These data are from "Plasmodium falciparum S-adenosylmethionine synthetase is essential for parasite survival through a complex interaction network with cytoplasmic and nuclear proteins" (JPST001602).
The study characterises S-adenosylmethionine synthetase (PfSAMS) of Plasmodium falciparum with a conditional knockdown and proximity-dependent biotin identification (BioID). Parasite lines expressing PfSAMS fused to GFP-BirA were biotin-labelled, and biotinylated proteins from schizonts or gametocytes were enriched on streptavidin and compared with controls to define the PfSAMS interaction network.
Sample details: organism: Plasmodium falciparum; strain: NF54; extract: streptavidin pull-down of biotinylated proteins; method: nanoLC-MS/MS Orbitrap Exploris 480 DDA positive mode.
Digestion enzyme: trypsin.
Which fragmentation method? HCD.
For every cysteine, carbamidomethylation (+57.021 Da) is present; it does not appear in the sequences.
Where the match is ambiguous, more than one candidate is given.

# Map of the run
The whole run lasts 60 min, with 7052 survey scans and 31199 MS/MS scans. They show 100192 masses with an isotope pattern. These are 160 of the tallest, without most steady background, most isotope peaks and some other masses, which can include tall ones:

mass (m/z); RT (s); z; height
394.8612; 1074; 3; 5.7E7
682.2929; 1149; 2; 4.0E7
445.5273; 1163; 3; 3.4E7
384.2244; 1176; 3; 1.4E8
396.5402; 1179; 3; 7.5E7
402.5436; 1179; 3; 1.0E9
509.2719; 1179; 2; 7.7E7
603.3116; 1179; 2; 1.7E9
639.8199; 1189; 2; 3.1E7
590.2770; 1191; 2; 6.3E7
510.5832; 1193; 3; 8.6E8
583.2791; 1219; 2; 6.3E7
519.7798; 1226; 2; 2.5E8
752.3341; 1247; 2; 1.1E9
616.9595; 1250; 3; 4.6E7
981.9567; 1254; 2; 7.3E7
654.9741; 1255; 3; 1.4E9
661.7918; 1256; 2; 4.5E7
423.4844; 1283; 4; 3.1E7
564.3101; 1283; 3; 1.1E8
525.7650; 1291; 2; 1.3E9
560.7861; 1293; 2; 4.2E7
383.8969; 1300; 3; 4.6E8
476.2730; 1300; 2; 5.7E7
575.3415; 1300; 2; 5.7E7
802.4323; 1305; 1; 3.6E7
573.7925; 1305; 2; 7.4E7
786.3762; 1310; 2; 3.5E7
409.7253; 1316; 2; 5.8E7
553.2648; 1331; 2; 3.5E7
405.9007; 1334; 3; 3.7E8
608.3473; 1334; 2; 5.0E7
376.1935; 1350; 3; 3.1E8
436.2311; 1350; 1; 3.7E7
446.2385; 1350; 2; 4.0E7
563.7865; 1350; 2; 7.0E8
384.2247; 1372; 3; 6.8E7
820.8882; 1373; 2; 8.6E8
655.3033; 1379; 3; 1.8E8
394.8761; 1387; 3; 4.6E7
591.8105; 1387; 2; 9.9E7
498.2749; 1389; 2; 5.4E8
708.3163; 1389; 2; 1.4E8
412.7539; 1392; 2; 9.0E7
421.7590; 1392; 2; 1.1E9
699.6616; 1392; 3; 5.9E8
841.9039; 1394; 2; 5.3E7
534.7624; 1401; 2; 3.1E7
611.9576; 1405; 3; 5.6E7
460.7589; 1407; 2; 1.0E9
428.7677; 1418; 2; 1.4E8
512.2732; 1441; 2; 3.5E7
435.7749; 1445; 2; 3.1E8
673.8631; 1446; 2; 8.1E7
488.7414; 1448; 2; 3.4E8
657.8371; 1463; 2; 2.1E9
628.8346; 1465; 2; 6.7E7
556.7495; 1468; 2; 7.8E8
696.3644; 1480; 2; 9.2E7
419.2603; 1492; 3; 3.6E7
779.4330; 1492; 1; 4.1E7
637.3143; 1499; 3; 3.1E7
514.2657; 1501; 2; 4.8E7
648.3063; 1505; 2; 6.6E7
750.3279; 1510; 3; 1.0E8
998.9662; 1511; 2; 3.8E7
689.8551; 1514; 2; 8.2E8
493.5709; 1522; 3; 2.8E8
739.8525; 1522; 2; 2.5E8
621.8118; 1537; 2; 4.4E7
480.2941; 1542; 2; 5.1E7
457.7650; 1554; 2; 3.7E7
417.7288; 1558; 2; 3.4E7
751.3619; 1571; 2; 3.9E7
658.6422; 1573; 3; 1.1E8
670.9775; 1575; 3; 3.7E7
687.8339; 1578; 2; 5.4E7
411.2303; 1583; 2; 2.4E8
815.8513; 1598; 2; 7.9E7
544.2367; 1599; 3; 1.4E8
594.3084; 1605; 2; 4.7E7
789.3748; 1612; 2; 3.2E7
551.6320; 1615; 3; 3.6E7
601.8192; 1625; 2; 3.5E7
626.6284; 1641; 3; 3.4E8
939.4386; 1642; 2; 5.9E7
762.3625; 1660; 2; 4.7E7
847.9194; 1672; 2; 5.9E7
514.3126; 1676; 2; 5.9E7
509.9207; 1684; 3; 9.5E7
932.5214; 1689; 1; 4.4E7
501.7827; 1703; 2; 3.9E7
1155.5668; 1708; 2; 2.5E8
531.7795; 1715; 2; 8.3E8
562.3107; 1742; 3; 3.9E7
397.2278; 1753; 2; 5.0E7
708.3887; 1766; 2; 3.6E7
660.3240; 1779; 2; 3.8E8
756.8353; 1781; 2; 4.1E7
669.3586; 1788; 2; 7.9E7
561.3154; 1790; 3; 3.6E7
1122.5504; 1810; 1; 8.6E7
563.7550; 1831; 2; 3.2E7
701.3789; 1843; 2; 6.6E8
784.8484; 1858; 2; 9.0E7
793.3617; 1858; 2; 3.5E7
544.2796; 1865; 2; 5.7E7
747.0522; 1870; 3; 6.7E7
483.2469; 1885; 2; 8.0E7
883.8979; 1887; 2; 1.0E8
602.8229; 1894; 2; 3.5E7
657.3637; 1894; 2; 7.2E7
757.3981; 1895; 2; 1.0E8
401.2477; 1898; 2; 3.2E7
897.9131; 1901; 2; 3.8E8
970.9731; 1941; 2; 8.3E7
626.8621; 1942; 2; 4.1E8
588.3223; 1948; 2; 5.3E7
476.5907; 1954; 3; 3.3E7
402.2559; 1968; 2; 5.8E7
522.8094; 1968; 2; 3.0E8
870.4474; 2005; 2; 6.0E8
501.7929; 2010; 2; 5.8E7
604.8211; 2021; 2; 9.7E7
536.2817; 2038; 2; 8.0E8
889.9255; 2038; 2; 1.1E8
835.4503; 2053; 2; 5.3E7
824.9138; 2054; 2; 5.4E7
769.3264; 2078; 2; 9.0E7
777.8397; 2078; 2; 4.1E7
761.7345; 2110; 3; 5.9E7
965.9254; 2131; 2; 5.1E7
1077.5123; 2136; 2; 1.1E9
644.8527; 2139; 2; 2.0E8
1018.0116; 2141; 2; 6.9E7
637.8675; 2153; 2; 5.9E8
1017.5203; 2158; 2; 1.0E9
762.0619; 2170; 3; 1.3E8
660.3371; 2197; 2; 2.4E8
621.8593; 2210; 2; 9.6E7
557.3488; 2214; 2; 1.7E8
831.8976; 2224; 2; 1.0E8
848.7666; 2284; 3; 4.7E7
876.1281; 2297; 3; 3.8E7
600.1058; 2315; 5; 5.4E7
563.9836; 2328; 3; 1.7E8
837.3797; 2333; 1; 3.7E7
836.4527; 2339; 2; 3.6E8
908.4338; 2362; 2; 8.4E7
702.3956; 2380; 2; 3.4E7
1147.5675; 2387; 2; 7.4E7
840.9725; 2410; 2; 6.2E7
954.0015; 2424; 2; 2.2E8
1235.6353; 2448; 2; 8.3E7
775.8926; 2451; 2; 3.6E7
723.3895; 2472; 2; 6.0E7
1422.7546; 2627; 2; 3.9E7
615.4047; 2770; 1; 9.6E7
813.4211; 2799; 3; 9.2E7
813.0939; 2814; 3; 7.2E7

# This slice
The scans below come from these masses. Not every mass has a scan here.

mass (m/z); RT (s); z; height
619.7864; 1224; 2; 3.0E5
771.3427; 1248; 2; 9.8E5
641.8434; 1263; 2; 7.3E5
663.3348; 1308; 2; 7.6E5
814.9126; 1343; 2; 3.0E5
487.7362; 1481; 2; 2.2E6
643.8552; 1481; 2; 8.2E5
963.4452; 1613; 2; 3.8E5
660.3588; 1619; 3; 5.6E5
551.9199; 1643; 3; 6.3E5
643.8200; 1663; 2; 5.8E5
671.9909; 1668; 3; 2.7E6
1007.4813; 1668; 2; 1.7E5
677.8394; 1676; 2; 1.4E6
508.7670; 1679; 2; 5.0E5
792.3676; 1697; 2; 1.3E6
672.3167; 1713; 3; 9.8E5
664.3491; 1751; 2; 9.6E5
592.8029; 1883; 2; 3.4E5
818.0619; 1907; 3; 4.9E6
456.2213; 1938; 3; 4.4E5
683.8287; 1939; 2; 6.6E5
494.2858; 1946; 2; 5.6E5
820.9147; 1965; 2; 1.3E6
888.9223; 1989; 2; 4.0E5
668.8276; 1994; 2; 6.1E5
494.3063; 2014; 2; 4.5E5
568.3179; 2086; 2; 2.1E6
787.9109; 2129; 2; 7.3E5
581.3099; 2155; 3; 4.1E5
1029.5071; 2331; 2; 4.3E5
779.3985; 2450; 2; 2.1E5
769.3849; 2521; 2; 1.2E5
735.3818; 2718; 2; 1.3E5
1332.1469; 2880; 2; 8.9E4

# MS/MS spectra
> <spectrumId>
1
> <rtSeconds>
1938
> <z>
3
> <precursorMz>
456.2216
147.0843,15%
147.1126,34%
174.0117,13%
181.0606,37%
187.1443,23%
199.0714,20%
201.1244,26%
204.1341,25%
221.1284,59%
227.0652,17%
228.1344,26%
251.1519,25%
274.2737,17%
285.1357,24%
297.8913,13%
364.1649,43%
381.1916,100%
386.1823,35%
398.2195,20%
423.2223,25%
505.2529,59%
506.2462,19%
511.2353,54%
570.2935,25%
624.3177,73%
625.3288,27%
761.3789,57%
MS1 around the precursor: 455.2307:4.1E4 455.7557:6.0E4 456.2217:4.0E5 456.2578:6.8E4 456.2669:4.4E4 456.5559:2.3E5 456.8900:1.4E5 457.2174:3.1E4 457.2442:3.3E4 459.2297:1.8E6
Best hit: EDITFHLFCGK (prob. 99%)
Explained peaks: 147.1126 is y1+, 204.1341 is y2+, 227.0652 is b2-H2O+, 251.1519 is internal-HL, 285.1357 is internal-FH, 364.1649 is y3+, 381.1916 is y6++, 386.1823 is internal-TFH, 398.2195 is internal-FHL, 505.2529 is y8++, 511.2353 is y4+, 624.3177 is y5+, 761.3789 is y6+

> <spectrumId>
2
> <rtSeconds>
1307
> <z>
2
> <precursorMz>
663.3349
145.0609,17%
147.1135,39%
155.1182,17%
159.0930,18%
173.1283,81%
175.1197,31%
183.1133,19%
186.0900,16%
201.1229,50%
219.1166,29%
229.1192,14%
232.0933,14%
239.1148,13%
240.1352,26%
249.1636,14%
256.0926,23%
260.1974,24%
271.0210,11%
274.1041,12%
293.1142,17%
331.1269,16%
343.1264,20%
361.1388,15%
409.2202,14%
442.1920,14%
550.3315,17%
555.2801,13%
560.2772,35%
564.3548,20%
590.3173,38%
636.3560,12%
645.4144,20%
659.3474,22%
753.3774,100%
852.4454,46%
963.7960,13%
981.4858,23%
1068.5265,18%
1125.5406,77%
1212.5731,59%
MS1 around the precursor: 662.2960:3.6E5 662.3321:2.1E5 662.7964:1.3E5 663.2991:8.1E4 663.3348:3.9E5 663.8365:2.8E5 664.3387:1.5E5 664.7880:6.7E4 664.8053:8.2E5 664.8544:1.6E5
Best hit: LSGSEVYSNEIK (prob. 99%)
Explained peaks: 145.0609 is internal-SG, 147.1135 is y1+, 173.1283 is a2+, 183.1133 is b2-H2O+, 201.1229 is b2+, 229.1192 is internal-EV, 232.0933 is internal-SGS, 240.1352 is b3-H2O+, 256.0926 is internal-GSE-H2O, 260.1974 is y2+, 274.1041 is internal-GSE, 331.1269 is internal-SNE, 555.2801 is b6-H2O+, 590.3173 is y5+, 753.3774 is y6+, 852.4454 is y7+, 981.4858 is y8+, 1068.5265 is y9+, 1125.5406 is y10+, 1212.5731 is y11+

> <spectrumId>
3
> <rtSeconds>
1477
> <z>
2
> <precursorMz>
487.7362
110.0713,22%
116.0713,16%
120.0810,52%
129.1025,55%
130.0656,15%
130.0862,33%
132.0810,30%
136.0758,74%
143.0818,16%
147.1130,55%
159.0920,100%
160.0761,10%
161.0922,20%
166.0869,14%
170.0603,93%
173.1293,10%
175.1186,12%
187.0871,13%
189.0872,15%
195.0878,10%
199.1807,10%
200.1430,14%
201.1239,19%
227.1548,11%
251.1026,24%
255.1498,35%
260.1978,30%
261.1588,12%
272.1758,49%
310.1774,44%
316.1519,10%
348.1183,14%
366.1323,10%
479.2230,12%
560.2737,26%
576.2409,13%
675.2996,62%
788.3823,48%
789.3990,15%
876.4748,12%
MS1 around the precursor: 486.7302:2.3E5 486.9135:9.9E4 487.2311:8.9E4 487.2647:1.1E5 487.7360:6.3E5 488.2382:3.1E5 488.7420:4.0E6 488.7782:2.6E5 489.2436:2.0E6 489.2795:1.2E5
Best hit: WIDSYYK (prob. 99%)
Explained peaks: 129.1025 is y1-H2O+, 130.0862 is y1-NH3+, 136.0758 is Imm-Y, 147.1130 is y1+, 159.0920 is Imm-W, 251.1026 is internal-SY, 272.1758 is a2+, 310.1774 is y2+, 316.1519 is internal-IDS, 348.1183 is internal-DSY-H2O, 366.1323 is internal-DSY, 479.2230 is prec-NH3++, 560.2737 is y4+, 675.2996 is y5+, 788.3823 is y6+

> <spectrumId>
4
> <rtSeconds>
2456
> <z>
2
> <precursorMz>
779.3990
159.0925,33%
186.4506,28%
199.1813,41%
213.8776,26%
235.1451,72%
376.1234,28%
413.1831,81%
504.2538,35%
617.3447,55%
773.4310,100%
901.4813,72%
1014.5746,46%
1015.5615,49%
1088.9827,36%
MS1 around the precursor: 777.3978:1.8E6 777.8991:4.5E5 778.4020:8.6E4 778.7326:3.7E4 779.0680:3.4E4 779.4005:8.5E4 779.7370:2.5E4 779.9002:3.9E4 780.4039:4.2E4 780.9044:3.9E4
Best hit: [Gln->pyro-Glu]-QGFPMIQGVLTNNR (prob. 90%)
Explained peaks: 413.1831 is b4+, 504.2538 is y4+, 617.3447 is y5+, 773.4310 is y7+, 901.4813 is y8+, 1014.5746 is y9+

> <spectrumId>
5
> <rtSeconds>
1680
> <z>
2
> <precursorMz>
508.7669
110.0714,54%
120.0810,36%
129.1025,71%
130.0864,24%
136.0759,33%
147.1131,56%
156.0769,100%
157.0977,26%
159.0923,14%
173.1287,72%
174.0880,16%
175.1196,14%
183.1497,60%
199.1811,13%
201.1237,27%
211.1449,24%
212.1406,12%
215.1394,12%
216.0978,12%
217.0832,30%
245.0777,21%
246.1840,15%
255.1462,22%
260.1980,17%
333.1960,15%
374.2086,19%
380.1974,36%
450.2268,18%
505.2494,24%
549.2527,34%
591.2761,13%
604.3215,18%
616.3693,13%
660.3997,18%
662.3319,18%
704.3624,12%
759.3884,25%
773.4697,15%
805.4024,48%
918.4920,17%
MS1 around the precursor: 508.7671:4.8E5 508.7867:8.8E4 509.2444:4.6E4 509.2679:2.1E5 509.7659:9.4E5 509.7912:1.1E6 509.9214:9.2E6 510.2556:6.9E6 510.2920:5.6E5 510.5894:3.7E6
Best hit: VGTPLYMVH (prob. 99%)
Explained peaks: 110.0714 is Imm-H, 129.1025 is a2+, 136.0759 is Imm-Y, 156.0769 is y1+, 157.0977 is b2+, 255.1462 is y2+, 374.2086 is internal-PLY, 380.1974 is y6++, 450.2268 is y8-H2O++, 505.2494 is internal-PLYM, 549.2527 is y4+, 604.3215 is internal-PLYMV, 662.3319 is y5+, 759.3884 is y6+

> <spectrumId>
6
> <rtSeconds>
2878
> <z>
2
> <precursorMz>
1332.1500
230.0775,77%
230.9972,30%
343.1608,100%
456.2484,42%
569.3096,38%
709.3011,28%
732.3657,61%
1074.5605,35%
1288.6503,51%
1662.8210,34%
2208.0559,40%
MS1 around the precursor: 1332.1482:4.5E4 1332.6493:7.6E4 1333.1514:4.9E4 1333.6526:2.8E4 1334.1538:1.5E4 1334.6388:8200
Best hit: NDIINFGDICNVDVTQLYQFFK (prob. 90%)
Explained peaks: 230.0775 is b2+, 343.1608 is b3+, 456.2484 is b4+, 569.3096 is y4+, 732.3657 is y5+, 1074.5605 is y8+, 1288.6503 is y10+, 2208.0559 is y18+

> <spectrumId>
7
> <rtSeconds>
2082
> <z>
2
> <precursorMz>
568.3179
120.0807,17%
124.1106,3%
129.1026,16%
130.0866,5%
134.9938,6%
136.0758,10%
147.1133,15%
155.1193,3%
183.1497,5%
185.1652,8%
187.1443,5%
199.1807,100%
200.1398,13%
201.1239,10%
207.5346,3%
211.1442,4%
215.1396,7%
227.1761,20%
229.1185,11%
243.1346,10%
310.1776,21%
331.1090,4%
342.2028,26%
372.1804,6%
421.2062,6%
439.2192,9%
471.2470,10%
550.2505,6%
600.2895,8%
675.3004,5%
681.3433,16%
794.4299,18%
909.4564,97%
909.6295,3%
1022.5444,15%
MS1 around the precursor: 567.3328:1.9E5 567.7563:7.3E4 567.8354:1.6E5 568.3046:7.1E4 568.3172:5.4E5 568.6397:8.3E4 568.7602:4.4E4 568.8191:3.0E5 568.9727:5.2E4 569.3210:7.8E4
Best hit: LIDLLEEYK (prob. 99%)
Explained peaks: 129.1026 is y1-H2O+, 130.0866 is y1-NH3+, 136.0758 is Imm-Y, 147.1133 is y1+, 199.1807 is a2+, 201.1239 is internal-ID-CO, 215.1396 is internal-LE-CO, 227.1761 is b2+, 229.1185 is internal-ID, 243.1346 is internal-LE, 310.1776 is y2+, 342.2028 is b3+, 421.2062 is y3-H2O+, 439.2192 is y3+, 471.2470 is internal-DLLE, 550.2505 is y4-H2O+, 681.3433 is y5+, 794.4299 is y6+, 909.4564 is y7+, 1022.5444 is y8+

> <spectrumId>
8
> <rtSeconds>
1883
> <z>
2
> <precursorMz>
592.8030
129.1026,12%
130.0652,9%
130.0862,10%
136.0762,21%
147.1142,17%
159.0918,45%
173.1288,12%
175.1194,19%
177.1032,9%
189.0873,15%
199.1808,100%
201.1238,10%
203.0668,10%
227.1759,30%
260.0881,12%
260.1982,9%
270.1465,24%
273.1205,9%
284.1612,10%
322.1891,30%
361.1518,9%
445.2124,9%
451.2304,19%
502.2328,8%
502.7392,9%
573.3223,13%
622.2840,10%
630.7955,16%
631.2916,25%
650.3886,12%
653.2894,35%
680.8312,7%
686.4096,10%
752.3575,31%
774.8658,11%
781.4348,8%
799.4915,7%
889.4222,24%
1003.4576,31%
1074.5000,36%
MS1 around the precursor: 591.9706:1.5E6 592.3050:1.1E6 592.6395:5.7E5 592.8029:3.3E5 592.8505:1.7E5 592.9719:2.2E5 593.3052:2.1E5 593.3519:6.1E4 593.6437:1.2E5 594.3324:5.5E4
Best hit: SDGFQGFSVIK (prob. 90%)
Explained peaks: 129.1026 is y1-H2O+, 130.0862 is y1-NH3+, 147.1142 is y1+, 203.0668 is b2+, 260.0881 is b3+, 260.1982 is y2+, 650.3886 is y6+
Probably co-isolated: ILSTVWANHVSDEFR (3+), giving 175.1194 is y1+, 227.1759 is b2+, 322.1891 is y2+, 451.2304 is y3+, 653.2894 is y5+, 752.3575 is y6+, 889.4222 is y7+, 1003.4576 is y8+, 1074.5000 is y9+

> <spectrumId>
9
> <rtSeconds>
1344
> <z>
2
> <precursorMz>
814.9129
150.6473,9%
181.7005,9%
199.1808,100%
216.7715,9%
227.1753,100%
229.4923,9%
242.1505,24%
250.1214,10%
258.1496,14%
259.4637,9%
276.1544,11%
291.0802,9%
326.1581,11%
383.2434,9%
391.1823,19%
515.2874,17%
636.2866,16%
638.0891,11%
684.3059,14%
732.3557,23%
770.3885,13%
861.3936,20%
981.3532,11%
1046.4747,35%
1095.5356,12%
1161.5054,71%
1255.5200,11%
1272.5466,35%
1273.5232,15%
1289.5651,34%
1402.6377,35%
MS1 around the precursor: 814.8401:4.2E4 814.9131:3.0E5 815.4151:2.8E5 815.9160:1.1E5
Best hit: IIIQDGQENNLDEK (prob. 99%)
Explained peaks: 199.1808 is a2+, 227.1753 is b2+, 242.1505 is internal-IQ, 258.1496 is y2-H2O+, 276.1544 is y2+, 391.1823 is y3+, 636.2866 is y11-H2O++, 732.3557 is y6+, 861.3936 is y7+, 1046.4747 is y9+, 1161.5054 is y10+, 1272.5466 is y11-NH3+, 1289.5651 is y11+, 1402.6377 is y12+

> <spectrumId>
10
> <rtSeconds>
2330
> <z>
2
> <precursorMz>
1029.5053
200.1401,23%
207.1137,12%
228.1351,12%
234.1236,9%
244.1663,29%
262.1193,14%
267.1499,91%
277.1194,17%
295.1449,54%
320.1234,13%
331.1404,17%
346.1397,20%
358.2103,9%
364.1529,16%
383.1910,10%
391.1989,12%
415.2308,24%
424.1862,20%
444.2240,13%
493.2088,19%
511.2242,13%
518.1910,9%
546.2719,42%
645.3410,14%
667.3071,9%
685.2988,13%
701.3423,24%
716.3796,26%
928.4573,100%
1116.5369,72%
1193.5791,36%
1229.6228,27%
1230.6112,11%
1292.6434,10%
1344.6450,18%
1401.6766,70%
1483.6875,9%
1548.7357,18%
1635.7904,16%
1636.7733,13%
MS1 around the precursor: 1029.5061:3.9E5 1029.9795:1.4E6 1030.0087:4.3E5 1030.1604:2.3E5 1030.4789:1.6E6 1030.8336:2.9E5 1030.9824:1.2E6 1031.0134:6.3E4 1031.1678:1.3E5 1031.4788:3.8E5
Best hit: NIYFEVVPDYDNLESIK (prob. 90%)
Explained peaks: 200.1401 is a2+, 228.1351 is b2+, 391.1989 is b3+, 667.3071 is b5+, 1193.5791 is y10+, 1292.6434 is y11+

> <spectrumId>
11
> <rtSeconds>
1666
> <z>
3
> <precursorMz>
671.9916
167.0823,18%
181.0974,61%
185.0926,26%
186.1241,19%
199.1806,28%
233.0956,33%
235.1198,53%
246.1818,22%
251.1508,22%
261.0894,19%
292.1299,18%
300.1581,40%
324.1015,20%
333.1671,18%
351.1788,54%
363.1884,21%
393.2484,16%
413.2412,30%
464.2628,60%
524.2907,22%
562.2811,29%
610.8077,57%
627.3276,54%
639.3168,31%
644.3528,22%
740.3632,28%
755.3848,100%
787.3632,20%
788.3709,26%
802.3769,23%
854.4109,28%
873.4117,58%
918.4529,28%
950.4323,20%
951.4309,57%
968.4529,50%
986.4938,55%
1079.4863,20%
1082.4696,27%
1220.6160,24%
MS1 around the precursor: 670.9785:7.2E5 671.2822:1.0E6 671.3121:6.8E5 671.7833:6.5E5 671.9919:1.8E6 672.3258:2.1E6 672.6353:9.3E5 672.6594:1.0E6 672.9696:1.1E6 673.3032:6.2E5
Best hit: NVHLYQYQNNTDMFVK (prob. 99%)
Explained peaks: 186.1241 is a2+, 246.1818 is y2+, 251.1508 is internal-HL, 292.1299 is internal-YQ, 333.1671 is b3-H2O+, 351.1788 is b3+, 393.2484 is y3+, 464.2628 is b4+, 524.2907 is y4+, 627.3276 is b5+, 639.3168 is y5+, 740.3632 is y6+, 755.3848 is b6+, 854.4109 is y7+, 918.4529 is b7+, 951.4309 is y8-NH3+, 968.4529 is y8+, 1079.4863 is y9-NH3+
Probably co-isolated: YCEDLDPHLAYTAYER (3+), giving 324.1015 is b2+, 802.3769 is y6+, 873.4117 is y7+, 986.4938 is y8+, 1220.6160 is y10+

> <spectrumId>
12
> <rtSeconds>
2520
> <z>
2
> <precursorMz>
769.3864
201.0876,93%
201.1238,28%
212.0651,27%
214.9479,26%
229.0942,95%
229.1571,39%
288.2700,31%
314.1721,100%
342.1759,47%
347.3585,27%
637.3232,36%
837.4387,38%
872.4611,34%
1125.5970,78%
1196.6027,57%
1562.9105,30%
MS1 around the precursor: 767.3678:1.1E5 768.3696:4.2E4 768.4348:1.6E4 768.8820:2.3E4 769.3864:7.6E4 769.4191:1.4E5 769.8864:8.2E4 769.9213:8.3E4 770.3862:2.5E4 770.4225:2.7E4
Best hit: NNLMDISIFDLDK (prob. 90%)
Explained peaks: 212.0651 is b2-NH3+, 229.0942 is b2+, 342.1759 is b3+, 637.3232 is y5+, 837.4387 is y7+, 1196.6027 is y10+

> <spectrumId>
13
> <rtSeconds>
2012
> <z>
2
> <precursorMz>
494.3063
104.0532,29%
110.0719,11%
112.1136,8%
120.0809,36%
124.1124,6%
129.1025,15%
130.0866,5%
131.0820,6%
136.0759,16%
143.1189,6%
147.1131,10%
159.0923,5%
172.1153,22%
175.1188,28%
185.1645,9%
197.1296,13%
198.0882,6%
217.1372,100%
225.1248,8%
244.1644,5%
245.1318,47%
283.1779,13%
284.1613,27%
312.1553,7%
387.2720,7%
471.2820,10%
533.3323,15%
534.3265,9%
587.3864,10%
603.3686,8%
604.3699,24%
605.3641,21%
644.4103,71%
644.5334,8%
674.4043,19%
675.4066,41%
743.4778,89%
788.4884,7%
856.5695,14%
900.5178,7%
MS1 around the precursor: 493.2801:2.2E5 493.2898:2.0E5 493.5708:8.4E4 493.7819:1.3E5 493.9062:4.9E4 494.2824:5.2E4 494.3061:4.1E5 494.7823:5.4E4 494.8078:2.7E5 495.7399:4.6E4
Best hit: MLVGSILVR (prob. 99%)
Explained peaks: 104.0532 is Imm-M, 175.1188 is y1+, 217.1372 is a2+, 245.1318 is b2+, 387.2720 is y3+, 587.3864 is y5+, 644.4103 is y6+, 743.4778 is y7+, 856.5695 is y8+

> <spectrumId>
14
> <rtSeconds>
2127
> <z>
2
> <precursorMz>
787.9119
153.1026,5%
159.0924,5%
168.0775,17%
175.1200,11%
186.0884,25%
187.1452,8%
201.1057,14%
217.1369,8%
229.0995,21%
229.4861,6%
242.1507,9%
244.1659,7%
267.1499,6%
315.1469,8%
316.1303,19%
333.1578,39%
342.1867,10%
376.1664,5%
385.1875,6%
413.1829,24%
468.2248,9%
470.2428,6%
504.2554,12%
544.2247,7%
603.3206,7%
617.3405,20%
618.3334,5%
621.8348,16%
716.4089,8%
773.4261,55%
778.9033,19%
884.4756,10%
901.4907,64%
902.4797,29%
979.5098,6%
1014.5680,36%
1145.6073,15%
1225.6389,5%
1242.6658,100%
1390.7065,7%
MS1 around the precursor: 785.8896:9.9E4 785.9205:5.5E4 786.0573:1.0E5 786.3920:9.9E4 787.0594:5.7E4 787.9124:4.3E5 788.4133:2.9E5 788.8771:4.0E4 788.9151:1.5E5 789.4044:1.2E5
Against scan 4, this peptide measures about 17.03 Da heavier. Recurring here: scan 4's y4+, y5+, y7+, y8+ and y9+.
Best hit: QGFPMIQGVLTNNR (prob. 99%)
Explained peaks: 168.0775 is b2-H2O+, 175.1200 is y1+, 186.0884 is b2+, 201.1057 is internal-PM-CO, 229.0995 is internal-PM, 242.1507 is internal-IQ, 315.1469 is b3-H2O+, 316.1303 is b3-NH3+, 333.1578 is b3+, 342.1867 is internal-PMI, 413.1829 is b4-NH3+, 470.2428 is internal-PMIQ, 504.2554 is y4+, 544.2247 is b5-NH3+, 617.3405 is y5+, 621.8348 is y11++, 716.4089 is y6+, 773.4261 is y7+, 778.9033 is prec-H2O++, 901.4907 is y8+, 1014.5680 is y9+, 1145.6073 is y10+, 1225.6389 is y11-NH3+, 1242.6658 is y11+

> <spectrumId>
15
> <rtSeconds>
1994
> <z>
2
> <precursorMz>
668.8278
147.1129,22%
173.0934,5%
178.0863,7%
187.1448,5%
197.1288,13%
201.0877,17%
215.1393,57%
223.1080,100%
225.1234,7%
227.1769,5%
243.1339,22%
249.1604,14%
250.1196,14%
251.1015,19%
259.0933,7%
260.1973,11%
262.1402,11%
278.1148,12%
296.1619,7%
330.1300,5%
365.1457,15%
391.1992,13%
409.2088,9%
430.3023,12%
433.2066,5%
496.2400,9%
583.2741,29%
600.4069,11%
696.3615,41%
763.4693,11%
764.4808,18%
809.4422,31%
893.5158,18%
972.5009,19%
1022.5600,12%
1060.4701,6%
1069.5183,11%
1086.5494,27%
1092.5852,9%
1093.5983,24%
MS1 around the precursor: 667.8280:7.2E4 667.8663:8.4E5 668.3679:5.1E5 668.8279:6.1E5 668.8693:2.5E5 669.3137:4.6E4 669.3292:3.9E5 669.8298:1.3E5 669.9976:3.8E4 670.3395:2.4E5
Best hit: SYNYLLSSFDK (prob. 99%)
Explained peaks: 147.1129 is y1+, 223.1080 is a2+, 227.1769 is internal-LL, 250.1196 is internal-YN-CO, 251.1015 is b2+, 262.1402 is y2+, 278.1148 is internal-YN, 365.1457 is b3+, 391.1992 is y3-H2O+, 409.2088 is y3+, 496.2400 is y4+, 583.2741 is y5+, 696.3615 is y6+, 809.4422 is y7+, 972.5009 is y8+, 1069.5183 is y9-NH3+, 1086.5494 is y9+

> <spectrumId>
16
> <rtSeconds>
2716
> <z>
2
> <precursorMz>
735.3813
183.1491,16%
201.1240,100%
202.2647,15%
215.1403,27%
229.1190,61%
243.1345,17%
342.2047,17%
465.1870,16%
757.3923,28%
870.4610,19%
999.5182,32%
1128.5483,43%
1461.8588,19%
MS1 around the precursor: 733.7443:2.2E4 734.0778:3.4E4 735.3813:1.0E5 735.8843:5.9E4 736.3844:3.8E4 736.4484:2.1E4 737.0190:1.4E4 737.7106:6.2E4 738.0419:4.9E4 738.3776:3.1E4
Best hit: DIIEEISNYFVK (prob. 90%)
Explained peaks: 201.1240 is a2+, 215.1403 is internal-IE-CO, 229.1190 is b2+, 243.1345 is internal-IE, 342.2047 is b3+, 757.3923 is y6+, 870.4610 is y7+, 999.5182 is y8+, 1128.5483 is y9+

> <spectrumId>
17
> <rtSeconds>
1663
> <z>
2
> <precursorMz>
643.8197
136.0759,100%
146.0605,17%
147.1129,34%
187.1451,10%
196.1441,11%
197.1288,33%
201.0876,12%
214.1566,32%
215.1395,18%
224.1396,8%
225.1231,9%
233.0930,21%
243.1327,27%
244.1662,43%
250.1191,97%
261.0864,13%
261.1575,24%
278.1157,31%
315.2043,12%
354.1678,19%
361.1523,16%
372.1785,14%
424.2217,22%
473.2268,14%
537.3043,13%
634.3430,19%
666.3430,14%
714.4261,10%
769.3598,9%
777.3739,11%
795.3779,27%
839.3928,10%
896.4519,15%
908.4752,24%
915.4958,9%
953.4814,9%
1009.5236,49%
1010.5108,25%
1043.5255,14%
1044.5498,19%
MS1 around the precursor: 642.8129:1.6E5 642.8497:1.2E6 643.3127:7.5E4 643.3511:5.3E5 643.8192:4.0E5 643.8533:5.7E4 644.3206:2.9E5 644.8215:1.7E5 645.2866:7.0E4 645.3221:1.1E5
Best hit: NYTLEELYNK (prob. 99%)
Explained peaks: 136.0759 is Imm-Y, 147.1129 is y1+, 187.1451 is internal-TL-CO, 197.1288 is internal-TL-H2O, 215.1395 is internal-TL, 225.1231 is internal-LE-H2O, 243.1327 is internal-LE, 250.1191 is a2+, 261.0864 is b2-NH3+, 261.1575 is y2+, 278.1157 is b2+, 354.1678 is internal-LEE-H2O, 361.1523 is b3-H2O+, 372.1785 is internal-LEE, 424.2217 is y3+, 473.2268 is internal-TLEE, 537.3043 is y4+, 666.3430 is y5+, 777.3739 is y6-H2O+, 795.3779 is y6+, 908.4752 is y7+, 1009.5236 is y8+

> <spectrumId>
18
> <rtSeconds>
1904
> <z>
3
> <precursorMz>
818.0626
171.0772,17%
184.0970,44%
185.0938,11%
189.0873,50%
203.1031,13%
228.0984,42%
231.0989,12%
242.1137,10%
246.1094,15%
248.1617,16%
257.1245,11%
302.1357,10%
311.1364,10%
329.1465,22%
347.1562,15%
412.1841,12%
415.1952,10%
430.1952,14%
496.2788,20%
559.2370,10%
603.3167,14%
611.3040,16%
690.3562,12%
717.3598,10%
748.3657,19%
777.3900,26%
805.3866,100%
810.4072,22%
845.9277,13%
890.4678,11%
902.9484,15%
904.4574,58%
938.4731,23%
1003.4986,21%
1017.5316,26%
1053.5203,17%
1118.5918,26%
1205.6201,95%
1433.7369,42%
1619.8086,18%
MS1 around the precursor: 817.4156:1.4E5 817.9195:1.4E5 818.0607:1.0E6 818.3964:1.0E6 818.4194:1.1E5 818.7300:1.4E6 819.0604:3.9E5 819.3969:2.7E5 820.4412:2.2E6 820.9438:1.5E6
Best hit: unknown

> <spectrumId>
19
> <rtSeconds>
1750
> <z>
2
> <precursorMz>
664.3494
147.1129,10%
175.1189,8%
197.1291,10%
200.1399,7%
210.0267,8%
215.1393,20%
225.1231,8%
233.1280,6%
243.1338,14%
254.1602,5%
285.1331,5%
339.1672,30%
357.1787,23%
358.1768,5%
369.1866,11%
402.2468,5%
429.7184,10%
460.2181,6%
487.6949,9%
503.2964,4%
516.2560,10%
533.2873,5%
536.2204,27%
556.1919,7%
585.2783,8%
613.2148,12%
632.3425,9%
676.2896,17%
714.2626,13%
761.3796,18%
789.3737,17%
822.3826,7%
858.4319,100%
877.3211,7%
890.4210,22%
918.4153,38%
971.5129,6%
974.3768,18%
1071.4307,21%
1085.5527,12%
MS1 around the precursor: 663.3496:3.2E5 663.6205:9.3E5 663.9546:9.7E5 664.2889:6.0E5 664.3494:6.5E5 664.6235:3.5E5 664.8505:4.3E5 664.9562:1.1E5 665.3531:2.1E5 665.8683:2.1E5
Best hit: ELNLPEEITNR (prob. 99%)
Explained peaks: 175.1189 is y1+, 215.1393 is a2+, 225.1231 is b2-H2O+, 243.1338 is b2+, 339.1672 is b3-H2O+, 357.1787 is b3+, 429.7184 is y7++, 503.2964 is y4+, 632.3425 is y5+, 761.3796 is y6+, 858.4319 is y7+, 971.5129 is y8+, 1085.5527 is y9+

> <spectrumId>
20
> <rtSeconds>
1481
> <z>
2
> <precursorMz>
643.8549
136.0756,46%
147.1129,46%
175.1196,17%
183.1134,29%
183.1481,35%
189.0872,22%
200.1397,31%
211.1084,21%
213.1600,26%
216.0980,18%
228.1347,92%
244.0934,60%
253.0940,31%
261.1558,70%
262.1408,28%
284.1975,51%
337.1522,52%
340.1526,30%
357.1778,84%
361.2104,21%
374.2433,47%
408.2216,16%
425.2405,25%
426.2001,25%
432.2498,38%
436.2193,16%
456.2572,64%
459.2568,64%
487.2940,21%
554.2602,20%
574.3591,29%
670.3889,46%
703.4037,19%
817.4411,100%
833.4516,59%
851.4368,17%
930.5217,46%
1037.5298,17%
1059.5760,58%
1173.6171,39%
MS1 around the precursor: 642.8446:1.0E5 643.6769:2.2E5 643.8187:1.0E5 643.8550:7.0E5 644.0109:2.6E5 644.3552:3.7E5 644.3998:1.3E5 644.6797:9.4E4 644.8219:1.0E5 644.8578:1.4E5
Best hit: INEINESIINK (prob. 99%)
Explained peaks: 147.1129 is y1+, 200.1397 is a2+, 211.1084 is b2-NH3+, 216.0980 is internal-NE-CO, 228.1347 is b2+, 244.0934 is internal-NE, 261.1558 is y2+, 340.1526 is b3-NH3+, 357.1778 is b3+, 374.2433 is y3+, 574.3591 is y5+, 703.4037 is y6+, 817.4411 is y7+, 930.5217 is y8+, 1059.5760 is y9+, 1173.6171 is y10+

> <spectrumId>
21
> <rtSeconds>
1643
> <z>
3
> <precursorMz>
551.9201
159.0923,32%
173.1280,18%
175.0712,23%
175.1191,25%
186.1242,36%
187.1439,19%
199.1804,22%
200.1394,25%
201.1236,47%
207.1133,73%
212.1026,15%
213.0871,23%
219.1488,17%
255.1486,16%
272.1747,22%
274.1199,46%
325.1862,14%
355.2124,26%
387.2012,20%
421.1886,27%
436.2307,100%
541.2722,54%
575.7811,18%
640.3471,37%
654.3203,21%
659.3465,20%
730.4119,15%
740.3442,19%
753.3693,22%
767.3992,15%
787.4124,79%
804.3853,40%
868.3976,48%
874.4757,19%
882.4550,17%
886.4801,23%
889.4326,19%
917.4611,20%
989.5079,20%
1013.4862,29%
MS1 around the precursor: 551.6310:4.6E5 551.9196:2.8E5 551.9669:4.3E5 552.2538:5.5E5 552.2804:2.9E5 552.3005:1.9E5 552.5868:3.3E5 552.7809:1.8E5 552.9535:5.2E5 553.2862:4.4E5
Best hit: SSDDVHMTDIASTFK (prob. 70%)
Explained peaks: 175.0712 is b2+, 575.7811 is y10++, 740.3442 is y13++, 882.4550 is y8+

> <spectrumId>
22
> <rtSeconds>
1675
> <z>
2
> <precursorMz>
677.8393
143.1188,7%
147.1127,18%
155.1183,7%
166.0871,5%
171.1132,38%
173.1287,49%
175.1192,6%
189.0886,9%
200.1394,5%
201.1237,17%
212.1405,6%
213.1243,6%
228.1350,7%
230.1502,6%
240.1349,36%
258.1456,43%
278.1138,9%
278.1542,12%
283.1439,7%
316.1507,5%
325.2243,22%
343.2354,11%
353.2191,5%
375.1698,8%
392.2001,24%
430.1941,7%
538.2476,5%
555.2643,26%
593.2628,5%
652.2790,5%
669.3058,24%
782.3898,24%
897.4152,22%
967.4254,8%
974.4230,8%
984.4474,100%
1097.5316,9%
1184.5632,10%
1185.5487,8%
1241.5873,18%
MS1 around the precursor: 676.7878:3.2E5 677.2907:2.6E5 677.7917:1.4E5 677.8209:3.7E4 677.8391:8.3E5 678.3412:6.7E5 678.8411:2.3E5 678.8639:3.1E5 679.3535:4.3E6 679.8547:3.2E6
Best hit: LGSISDLNYNMK (prob. 99%)
Explained peaks: 143.1188 is a2+, 147.1127 is y1+, 171.1132 is b2+, 173.1287 is internal-SI-CO, 200.1394 is internal-LN-CO, 201.1237 is internal-SI, 228.1350 is internal-LN, 230.1502 is a3+, 240.1349 is b3-H2O+, 258.1456 is b3+, 278.1138 is internal-NY, 278.1542 is y2+, 316.1507 is internal-ISD, 353.2191 is b4-H2O+, 375.1698 is y3-NH3+, 392.2001 is y3+, 430.1941 is internal-SDLN, 555.2643 is y4+, 652.2790 is y5-NH3+, 669.3058 is y5+, 782.3898 is y6+, 897.4152 is y7+, 967.4254 is y8-NH3+, 984.4474 is y8+, 1097.5316 is y9+, 1184.5632 is y10+, 1241.5873 is y11+

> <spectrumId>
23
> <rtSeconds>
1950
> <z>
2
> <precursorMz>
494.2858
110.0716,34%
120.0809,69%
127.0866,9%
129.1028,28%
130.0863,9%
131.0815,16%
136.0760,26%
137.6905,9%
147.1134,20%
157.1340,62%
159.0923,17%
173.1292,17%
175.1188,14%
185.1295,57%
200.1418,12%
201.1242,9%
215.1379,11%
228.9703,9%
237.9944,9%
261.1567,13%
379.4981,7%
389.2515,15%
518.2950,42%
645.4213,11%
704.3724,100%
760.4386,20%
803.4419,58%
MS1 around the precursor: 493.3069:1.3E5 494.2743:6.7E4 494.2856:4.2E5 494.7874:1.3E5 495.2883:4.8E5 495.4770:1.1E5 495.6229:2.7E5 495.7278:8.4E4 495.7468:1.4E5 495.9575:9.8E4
Best hit: ALVWELTR (prob. 99%)
Explained peaks: 157.1340 is a2+, 159.0923 is Imm-W, 175.1188 is y1+, 185.1295 is b2+, 215.1379 is internal-LT, 389.2515 is y3+, 518.2950 is y4+, 704.3724 is y5+, 803.4419 is y6+

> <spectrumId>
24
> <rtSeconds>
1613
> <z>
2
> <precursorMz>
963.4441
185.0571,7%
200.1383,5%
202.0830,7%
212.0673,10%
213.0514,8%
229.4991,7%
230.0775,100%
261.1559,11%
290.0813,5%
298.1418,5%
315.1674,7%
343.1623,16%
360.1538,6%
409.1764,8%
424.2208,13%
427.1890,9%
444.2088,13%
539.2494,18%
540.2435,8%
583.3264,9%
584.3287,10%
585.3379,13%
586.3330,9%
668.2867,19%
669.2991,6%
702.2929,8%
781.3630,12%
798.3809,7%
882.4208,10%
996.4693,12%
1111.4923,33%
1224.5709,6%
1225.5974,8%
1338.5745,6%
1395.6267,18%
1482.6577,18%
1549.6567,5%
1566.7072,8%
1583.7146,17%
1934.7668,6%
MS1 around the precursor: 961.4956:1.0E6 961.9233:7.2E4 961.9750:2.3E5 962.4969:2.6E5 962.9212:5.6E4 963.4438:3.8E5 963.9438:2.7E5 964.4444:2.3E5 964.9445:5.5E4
Best hit: DNITSGNIDNTLEDYNK (prob. 99%)
Explained peaks: 202.0830 is a2+, 212.0673 is b2-H2O+, 213.0514 is b2-NH3+, 230.0775 is b2+, 261.1559 is y2+, 315.1674 is a3+, 343.1623 is b3+, 360.1538 is internal-TSGN, 424.2208 is y3+, 427.1890 is b4-NH3+, 444.2088 is b4+, 539.2494 is y4+, 668.2867 is y5+, 702.2929 is b7+, 781.3630 is y6+, 882.4208 is y7+, 996.4693 is y8+, 1111.4923 is y9+, 1224.5709 is y10+, 1395.6267 is y12+, 1482.6577 is y13+, 1566.7072 is y14-NH3+, 1583.7146 is y14+

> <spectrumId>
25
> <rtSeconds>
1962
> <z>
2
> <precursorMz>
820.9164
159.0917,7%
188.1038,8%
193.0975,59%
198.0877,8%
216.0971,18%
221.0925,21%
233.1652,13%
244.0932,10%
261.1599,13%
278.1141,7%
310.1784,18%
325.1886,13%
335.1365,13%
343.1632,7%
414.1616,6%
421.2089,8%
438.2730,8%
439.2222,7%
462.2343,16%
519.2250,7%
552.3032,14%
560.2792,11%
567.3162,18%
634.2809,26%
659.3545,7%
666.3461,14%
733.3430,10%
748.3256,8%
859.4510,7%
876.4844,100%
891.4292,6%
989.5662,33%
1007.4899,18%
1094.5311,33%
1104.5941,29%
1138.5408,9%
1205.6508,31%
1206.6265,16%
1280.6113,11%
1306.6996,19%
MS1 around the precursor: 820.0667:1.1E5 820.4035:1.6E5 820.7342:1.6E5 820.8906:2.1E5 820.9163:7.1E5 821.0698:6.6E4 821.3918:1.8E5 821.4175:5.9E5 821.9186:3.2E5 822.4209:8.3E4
Best hit: GYNTTDLPLNLEYK (prob. 99%)
Explained peaks: 188.1038 is internal-NT-CO, 193.0975 is a2+, 198.0877 is internal-NT-H2O, 216.0971 is internal-NT, 221.0925 is b2+, 278.1141 is internal-YN, 310.1784 is y2+, 325.1886 is internal-PLN, 335.1365 is b3+, 421.2089 is y3-H2O+, 438.2730 is internal-LPLN, 439.2222 is y3+, 519.2250 is b5-H2O+, 552.3032 is y4+, 567.3162 is internal-PLNLE, 666.3461 is y5+, 748.3256 is b7-NH3+, 859.4510 is y7-NH3+, 876.4844 is y7+, 989.5662 is y8+, 1104.5941 is y9+, 1205.6508 is y10+, 1306.6996 is y11+

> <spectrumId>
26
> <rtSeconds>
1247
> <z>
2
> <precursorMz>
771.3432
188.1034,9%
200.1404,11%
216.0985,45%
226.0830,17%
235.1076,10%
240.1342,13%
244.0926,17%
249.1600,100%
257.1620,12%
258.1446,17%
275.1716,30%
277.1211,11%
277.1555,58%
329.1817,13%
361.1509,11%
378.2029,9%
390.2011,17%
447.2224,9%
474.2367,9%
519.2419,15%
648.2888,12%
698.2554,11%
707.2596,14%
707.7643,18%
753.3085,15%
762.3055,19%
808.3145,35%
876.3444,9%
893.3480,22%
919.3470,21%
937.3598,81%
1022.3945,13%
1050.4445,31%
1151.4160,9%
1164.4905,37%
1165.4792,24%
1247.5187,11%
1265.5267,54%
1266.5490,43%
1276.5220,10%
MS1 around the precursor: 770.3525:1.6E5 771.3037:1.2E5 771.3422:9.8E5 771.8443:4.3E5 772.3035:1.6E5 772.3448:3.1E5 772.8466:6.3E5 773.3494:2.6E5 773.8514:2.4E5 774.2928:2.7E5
Best hit: LYTNIECEEDQK (prob. 99%)
Explained peaks: 188.1034 is internal-TN-CO, 216.0985 is internal-TN, 244.0926 is internal-DQ, 249.1600 is a2+, 257.1620 is y2-H2O+, 258.1446 is y2-NH3+, 275.1716 is y2+, 277.1555 is b2+, 329.1817 is internal-TNI, 378.2029 is b3+, 390.2011 is y3+, 474.2367 is b4-H2O+, 519.2419 is y4+, 648.2888 is y5+, 808.3145 is y6+, 919.3470 is y7-H2O+, 937.3598 is y7+, 1050.4445 is y8+, 1164.4905 is y9+, 1247.5187 is y10-H2O+, 1265.5267 is y10+

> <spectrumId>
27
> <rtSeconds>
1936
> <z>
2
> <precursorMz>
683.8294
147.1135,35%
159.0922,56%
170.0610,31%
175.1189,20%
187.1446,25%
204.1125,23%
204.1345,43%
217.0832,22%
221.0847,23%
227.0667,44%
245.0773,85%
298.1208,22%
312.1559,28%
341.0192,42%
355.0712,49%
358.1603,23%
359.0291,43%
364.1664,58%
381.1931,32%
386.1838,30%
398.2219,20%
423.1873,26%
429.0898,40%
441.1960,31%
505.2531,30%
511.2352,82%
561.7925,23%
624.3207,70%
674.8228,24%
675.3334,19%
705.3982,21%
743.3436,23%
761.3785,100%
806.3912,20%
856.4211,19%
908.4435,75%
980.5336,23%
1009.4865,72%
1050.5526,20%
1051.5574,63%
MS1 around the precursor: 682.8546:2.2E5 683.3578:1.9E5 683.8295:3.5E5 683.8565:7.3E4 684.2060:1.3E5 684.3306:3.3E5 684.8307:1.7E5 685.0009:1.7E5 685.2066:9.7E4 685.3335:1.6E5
Same neutral mass as scan 1, in a different charge state and at about the same time. Shared peaks include scan 1's y1+, y2+, y3+, y4+, y5+, y6+, y6++ and y8++.
Best hit: EDITFHLFCGK (prob. 99%)
Explained peaks: 147.1135 is y1+, 204.1345 is y2+, 217.0832 is a2+, 227.0667 is b2-H2O+, 245.0773 is b2+, 358.1603 is b3+, 364.1664 is y3+, 381.1931 is y6++, 386.1838 is internal-TFH, 398.2219 is internal-FHL, 441.1960 is b4-H2O+, 505.2531 is y8++, 511.2352 is y4+, 561.7925 is y9++, 624.3207 is y5+, 674.8228 is prec-H2O++, 743.3436 is b6+, 761.3785 is y6+, 856.4211 is b7+, 908.4435 is y7+, 1009.4865 is y8+

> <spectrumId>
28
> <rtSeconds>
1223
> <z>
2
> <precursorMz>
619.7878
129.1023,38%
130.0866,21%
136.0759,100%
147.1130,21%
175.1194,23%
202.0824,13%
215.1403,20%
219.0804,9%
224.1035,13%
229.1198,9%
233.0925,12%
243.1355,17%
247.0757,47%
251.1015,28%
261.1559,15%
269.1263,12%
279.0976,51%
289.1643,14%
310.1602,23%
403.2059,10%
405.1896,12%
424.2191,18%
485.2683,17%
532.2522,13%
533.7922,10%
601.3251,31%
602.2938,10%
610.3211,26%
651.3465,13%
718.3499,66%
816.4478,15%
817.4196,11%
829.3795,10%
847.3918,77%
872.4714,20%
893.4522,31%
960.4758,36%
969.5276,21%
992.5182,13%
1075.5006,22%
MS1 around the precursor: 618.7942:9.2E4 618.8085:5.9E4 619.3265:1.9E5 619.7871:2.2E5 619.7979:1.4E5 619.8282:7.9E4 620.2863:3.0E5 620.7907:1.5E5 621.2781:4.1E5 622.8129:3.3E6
Best hit: YDIEVSENNR (prob. 99%)
Explained peaks: 136.0759 is Imm-Y, 175.1194 is y1+, 215.1403 is internal-IE-CO, 229.1198 is internal-DI, 243.1355 is internal-IE, 251.1015 is a2+, 279.0976 is b2+, 289.1643 is y2+, 403.2059 is y3+, 532.2522 is y4+, 718.3499 is y6+, 829.3795 is y7-H2O+, 847.3918 is y7+, 960.4758 is y8+, 1075.5006 is y9+
Probably co-isolated: MDVNQNLYNK (2+), giving 147.1130 is y1+, 247.0757 is b2+, 261.1559 is y2+, 424.2191 is y3+, 651.3465 is y5+, 893.4522 is y7+, 992.5182 is y8+

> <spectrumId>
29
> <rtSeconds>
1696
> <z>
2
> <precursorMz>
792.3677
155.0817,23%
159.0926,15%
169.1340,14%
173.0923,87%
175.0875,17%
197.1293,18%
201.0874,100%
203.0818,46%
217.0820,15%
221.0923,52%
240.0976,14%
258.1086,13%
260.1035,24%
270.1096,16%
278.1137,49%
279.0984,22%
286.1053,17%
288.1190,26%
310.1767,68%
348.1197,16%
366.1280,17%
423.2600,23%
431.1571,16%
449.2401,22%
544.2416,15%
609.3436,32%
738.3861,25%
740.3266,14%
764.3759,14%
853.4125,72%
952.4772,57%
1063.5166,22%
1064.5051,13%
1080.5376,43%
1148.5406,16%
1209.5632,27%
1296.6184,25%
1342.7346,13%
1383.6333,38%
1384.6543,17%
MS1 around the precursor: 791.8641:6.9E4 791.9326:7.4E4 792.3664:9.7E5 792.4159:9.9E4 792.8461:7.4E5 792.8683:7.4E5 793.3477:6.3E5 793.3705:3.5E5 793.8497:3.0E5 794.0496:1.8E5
Best hit: AESSEQVDEWIYK (prob. 99%)
Explained peaks: 159.0926 is Imm-W, 173.0923 is a2+, 201.0874 is b2+, 217.0820 is internal-ES, 240.0976 is internal-EQ-H2O, 258.1086 is internal-EQ, 270.1096 is b3-H2O+, 288.1190 is b3+, 310.1767 is y2+, 423.2600 is y3+, 431.1571 is internal-DEW, 544.2416 is internal-DEWI, 609.3436 is y4+, 738.3861 is y5+, 853.4125 is y6+, 952.4772 is y7+, 1063.5166 is y8-NH3+, 1080.5376 is y8+, 1209.5632 is y9+, 1296.6184 is y10+, 1383.6333 is y11+

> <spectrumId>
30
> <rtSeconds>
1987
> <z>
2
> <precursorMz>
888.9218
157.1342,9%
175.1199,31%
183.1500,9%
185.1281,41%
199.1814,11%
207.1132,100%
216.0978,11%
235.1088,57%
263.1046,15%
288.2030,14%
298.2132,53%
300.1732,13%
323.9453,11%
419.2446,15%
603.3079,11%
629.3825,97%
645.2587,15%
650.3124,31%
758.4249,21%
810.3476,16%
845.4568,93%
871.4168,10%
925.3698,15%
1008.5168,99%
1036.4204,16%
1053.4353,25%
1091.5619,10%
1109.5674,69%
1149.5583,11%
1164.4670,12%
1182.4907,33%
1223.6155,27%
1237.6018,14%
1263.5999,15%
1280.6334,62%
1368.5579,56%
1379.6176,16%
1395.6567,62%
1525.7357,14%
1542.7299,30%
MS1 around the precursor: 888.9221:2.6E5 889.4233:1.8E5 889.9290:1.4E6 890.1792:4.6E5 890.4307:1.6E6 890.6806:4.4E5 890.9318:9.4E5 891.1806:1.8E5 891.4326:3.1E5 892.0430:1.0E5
Best hit: AYFDGNTYSEPIMLR (prob. 99%)
Explained peaks: 175.1199 is y1+, 207.1132 is a2+, 216.0978 is internal-NT, 235.1088 is b2+, 263.1046 is internal-FD, 288.2030 is y2+, 419.2446 is y3+, 603.3079 is y10-H2O++, 629.3825 is y5+, 758.4249 is y6+, 845.4568 is y7+, 1008.5168 is y8+, 1091.5619 is y9-H2O+, 1109.5674 is y9+, 1223.6155 is y10+, 1263.5999 is y11-NH3+, 1280.6334 is y11+, 1395.6567 is y12+, 1542.7299 is y13+

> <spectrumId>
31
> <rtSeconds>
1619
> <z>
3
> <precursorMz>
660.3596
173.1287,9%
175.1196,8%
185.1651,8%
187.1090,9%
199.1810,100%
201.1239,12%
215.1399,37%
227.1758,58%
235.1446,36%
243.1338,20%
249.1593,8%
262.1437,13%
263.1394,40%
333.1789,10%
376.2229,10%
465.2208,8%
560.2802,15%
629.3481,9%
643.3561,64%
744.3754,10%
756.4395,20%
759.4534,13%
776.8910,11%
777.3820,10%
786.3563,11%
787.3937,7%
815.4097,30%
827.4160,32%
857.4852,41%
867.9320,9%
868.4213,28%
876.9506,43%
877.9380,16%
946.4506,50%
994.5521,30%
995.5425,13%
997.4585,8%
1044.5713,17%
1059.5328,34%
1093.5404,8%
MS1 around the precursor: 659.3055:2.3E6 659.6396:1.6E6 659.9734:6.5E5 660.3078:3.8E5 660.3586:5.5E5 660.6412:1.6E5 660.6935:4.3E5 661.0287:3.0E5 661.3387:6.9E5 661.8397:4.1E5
Best hit: IIVTSDENLHTLPSGAVGR (prob. 99%)
Explained peaks: 173.1287 is internal-VT-CO, 175.1196 is y1+, 199.1810 is a2+, 201.1239 is internal-VT, 215.1399 is internal-TL, 227.1758 is b2+, 629.3481 is b6+, 643.3561 is y7+, 756.4395 is y8+, 776.8910 is y15++, 827.4160 is y16++, 857.4852 is y9+, 876.9506 is y17++, 994.5521 is y10+

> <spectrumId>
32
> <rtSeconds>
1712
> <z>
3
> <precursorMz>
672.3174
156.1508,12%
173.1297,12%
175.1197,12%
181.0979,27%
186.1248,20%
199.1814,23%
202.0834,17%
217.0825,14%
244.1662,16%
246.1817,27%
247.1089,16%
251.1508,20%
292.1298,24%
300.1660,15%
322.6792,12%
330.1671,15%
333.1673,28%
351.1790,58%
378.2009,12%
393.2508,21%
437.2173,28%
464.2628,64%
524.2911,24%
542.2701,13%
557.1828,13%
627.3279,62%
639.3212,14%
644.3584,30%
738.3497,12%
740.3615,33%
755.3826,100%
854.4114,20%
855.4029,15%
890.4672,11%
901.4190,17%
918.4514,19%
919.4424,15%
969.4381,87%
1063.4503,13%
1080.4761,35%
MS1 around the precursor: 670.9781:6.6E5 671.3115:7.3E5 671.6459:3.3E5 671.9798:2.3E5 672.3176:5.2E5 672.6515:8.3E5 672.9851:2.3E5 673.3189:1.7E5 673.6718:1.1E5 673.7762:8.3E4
Compared with scan 11, this peptide measures about 0.98 Da heavier. The peaks in common include scan 11's b6+, b7+, y2+, y3+, y4+, y5+, y6+ and y7+. Shifted by that mass: that scan's y8+ to 969.4381.
Best hit: NVHLYQYQN[Deamidated]NTDMFVK (prob. 70%); else NVHLYQYQNN[Deamidated]TDMFVK (prob. 30%)
Explained peaks for the first candidate: 186.1248 is a2+, 217.0825 is internal-TD, 246.1817 is y2+, 251.1508 is internal-HL, 292.1298 is internal-YQ, 333.1673 is b3-H2O+, 351.1790 is b3+, 378.2009 is b6++, 393.2508 is y3+, 464.2628 is b4+, 524.2911 is y4+, 542.2701 is internal-HLYQ, 627.3279 is b5+, 639.3212 is y5+, 740.3615 is y6+, 755.3826 is b6+, 854.4114 is y7+, 901.4190 is y14++, 918.4514 is b7+, 969.4381 is y8+, 1080.4761 is y9-NH3+

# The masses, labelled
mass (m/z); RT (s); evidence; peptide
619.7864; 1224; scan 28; YDIEVSENNR
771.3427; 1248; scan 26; LYTNIECEEDQK
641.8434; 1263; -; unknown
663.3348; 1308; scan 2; LSGSEVYSNEIK
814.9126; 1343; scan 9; IIIQDGQENNLDEK
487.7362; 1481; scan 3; WIDSYYK
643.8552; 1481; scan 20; INEINESIINK
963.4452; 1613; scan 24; DNITSGNIDNTLEDYNK
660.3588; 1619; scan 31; IIVTSDENLHTLPSGAVGR
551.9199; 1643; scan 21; SSDDVHMTDIASTFK (uncertain)
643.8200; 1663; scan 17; NYTLEELYNK
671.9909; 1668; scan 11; NVHLYQYQNNTDMFVK
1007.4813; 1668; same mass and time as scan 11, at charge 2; NVHLYQYQNNTDMFVK
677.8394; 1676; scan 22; LGSISDLNYNMK
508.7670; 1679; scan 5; VGTPLYMVH
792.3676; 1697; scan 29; AESSEQVDEWIYK
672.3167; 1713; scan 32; NVHLYQYQN[Deamidated]NTDMFVK (site uncertain)
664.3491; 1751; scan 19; ELNLPEEITNR
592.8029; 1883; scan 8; SDGFQGFSVIK
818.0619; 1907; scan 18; unknown
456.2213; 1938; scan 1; EDITFHLFCGK
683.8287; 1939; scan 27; EDITFHLFCGK
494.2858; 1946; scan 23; ALVWELTR
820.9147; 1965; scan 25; GYNTTDLPLNLEYK
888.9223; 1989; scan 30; AYFDGNTYSEPIMLR
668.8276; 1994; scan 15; SYNYLLSSFDK
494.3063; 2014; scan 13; MLVGSILVR
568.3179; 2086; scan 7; LIDLLEEYK
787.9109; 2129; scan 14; QGFPMIQGVLTNNR
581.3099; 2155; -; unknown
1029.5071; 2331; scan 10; NIYFEVVPDYDNLESIK
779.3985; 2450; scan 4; [Gln->pyro-Glu]-QGFPMIQGVLTNNR
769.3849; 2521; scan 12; NNLMDISIFDLDK
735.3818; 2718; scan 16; DIIEEISNYFVK
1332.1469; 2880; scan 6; NDIINFGDICNVDVTQLYQFFK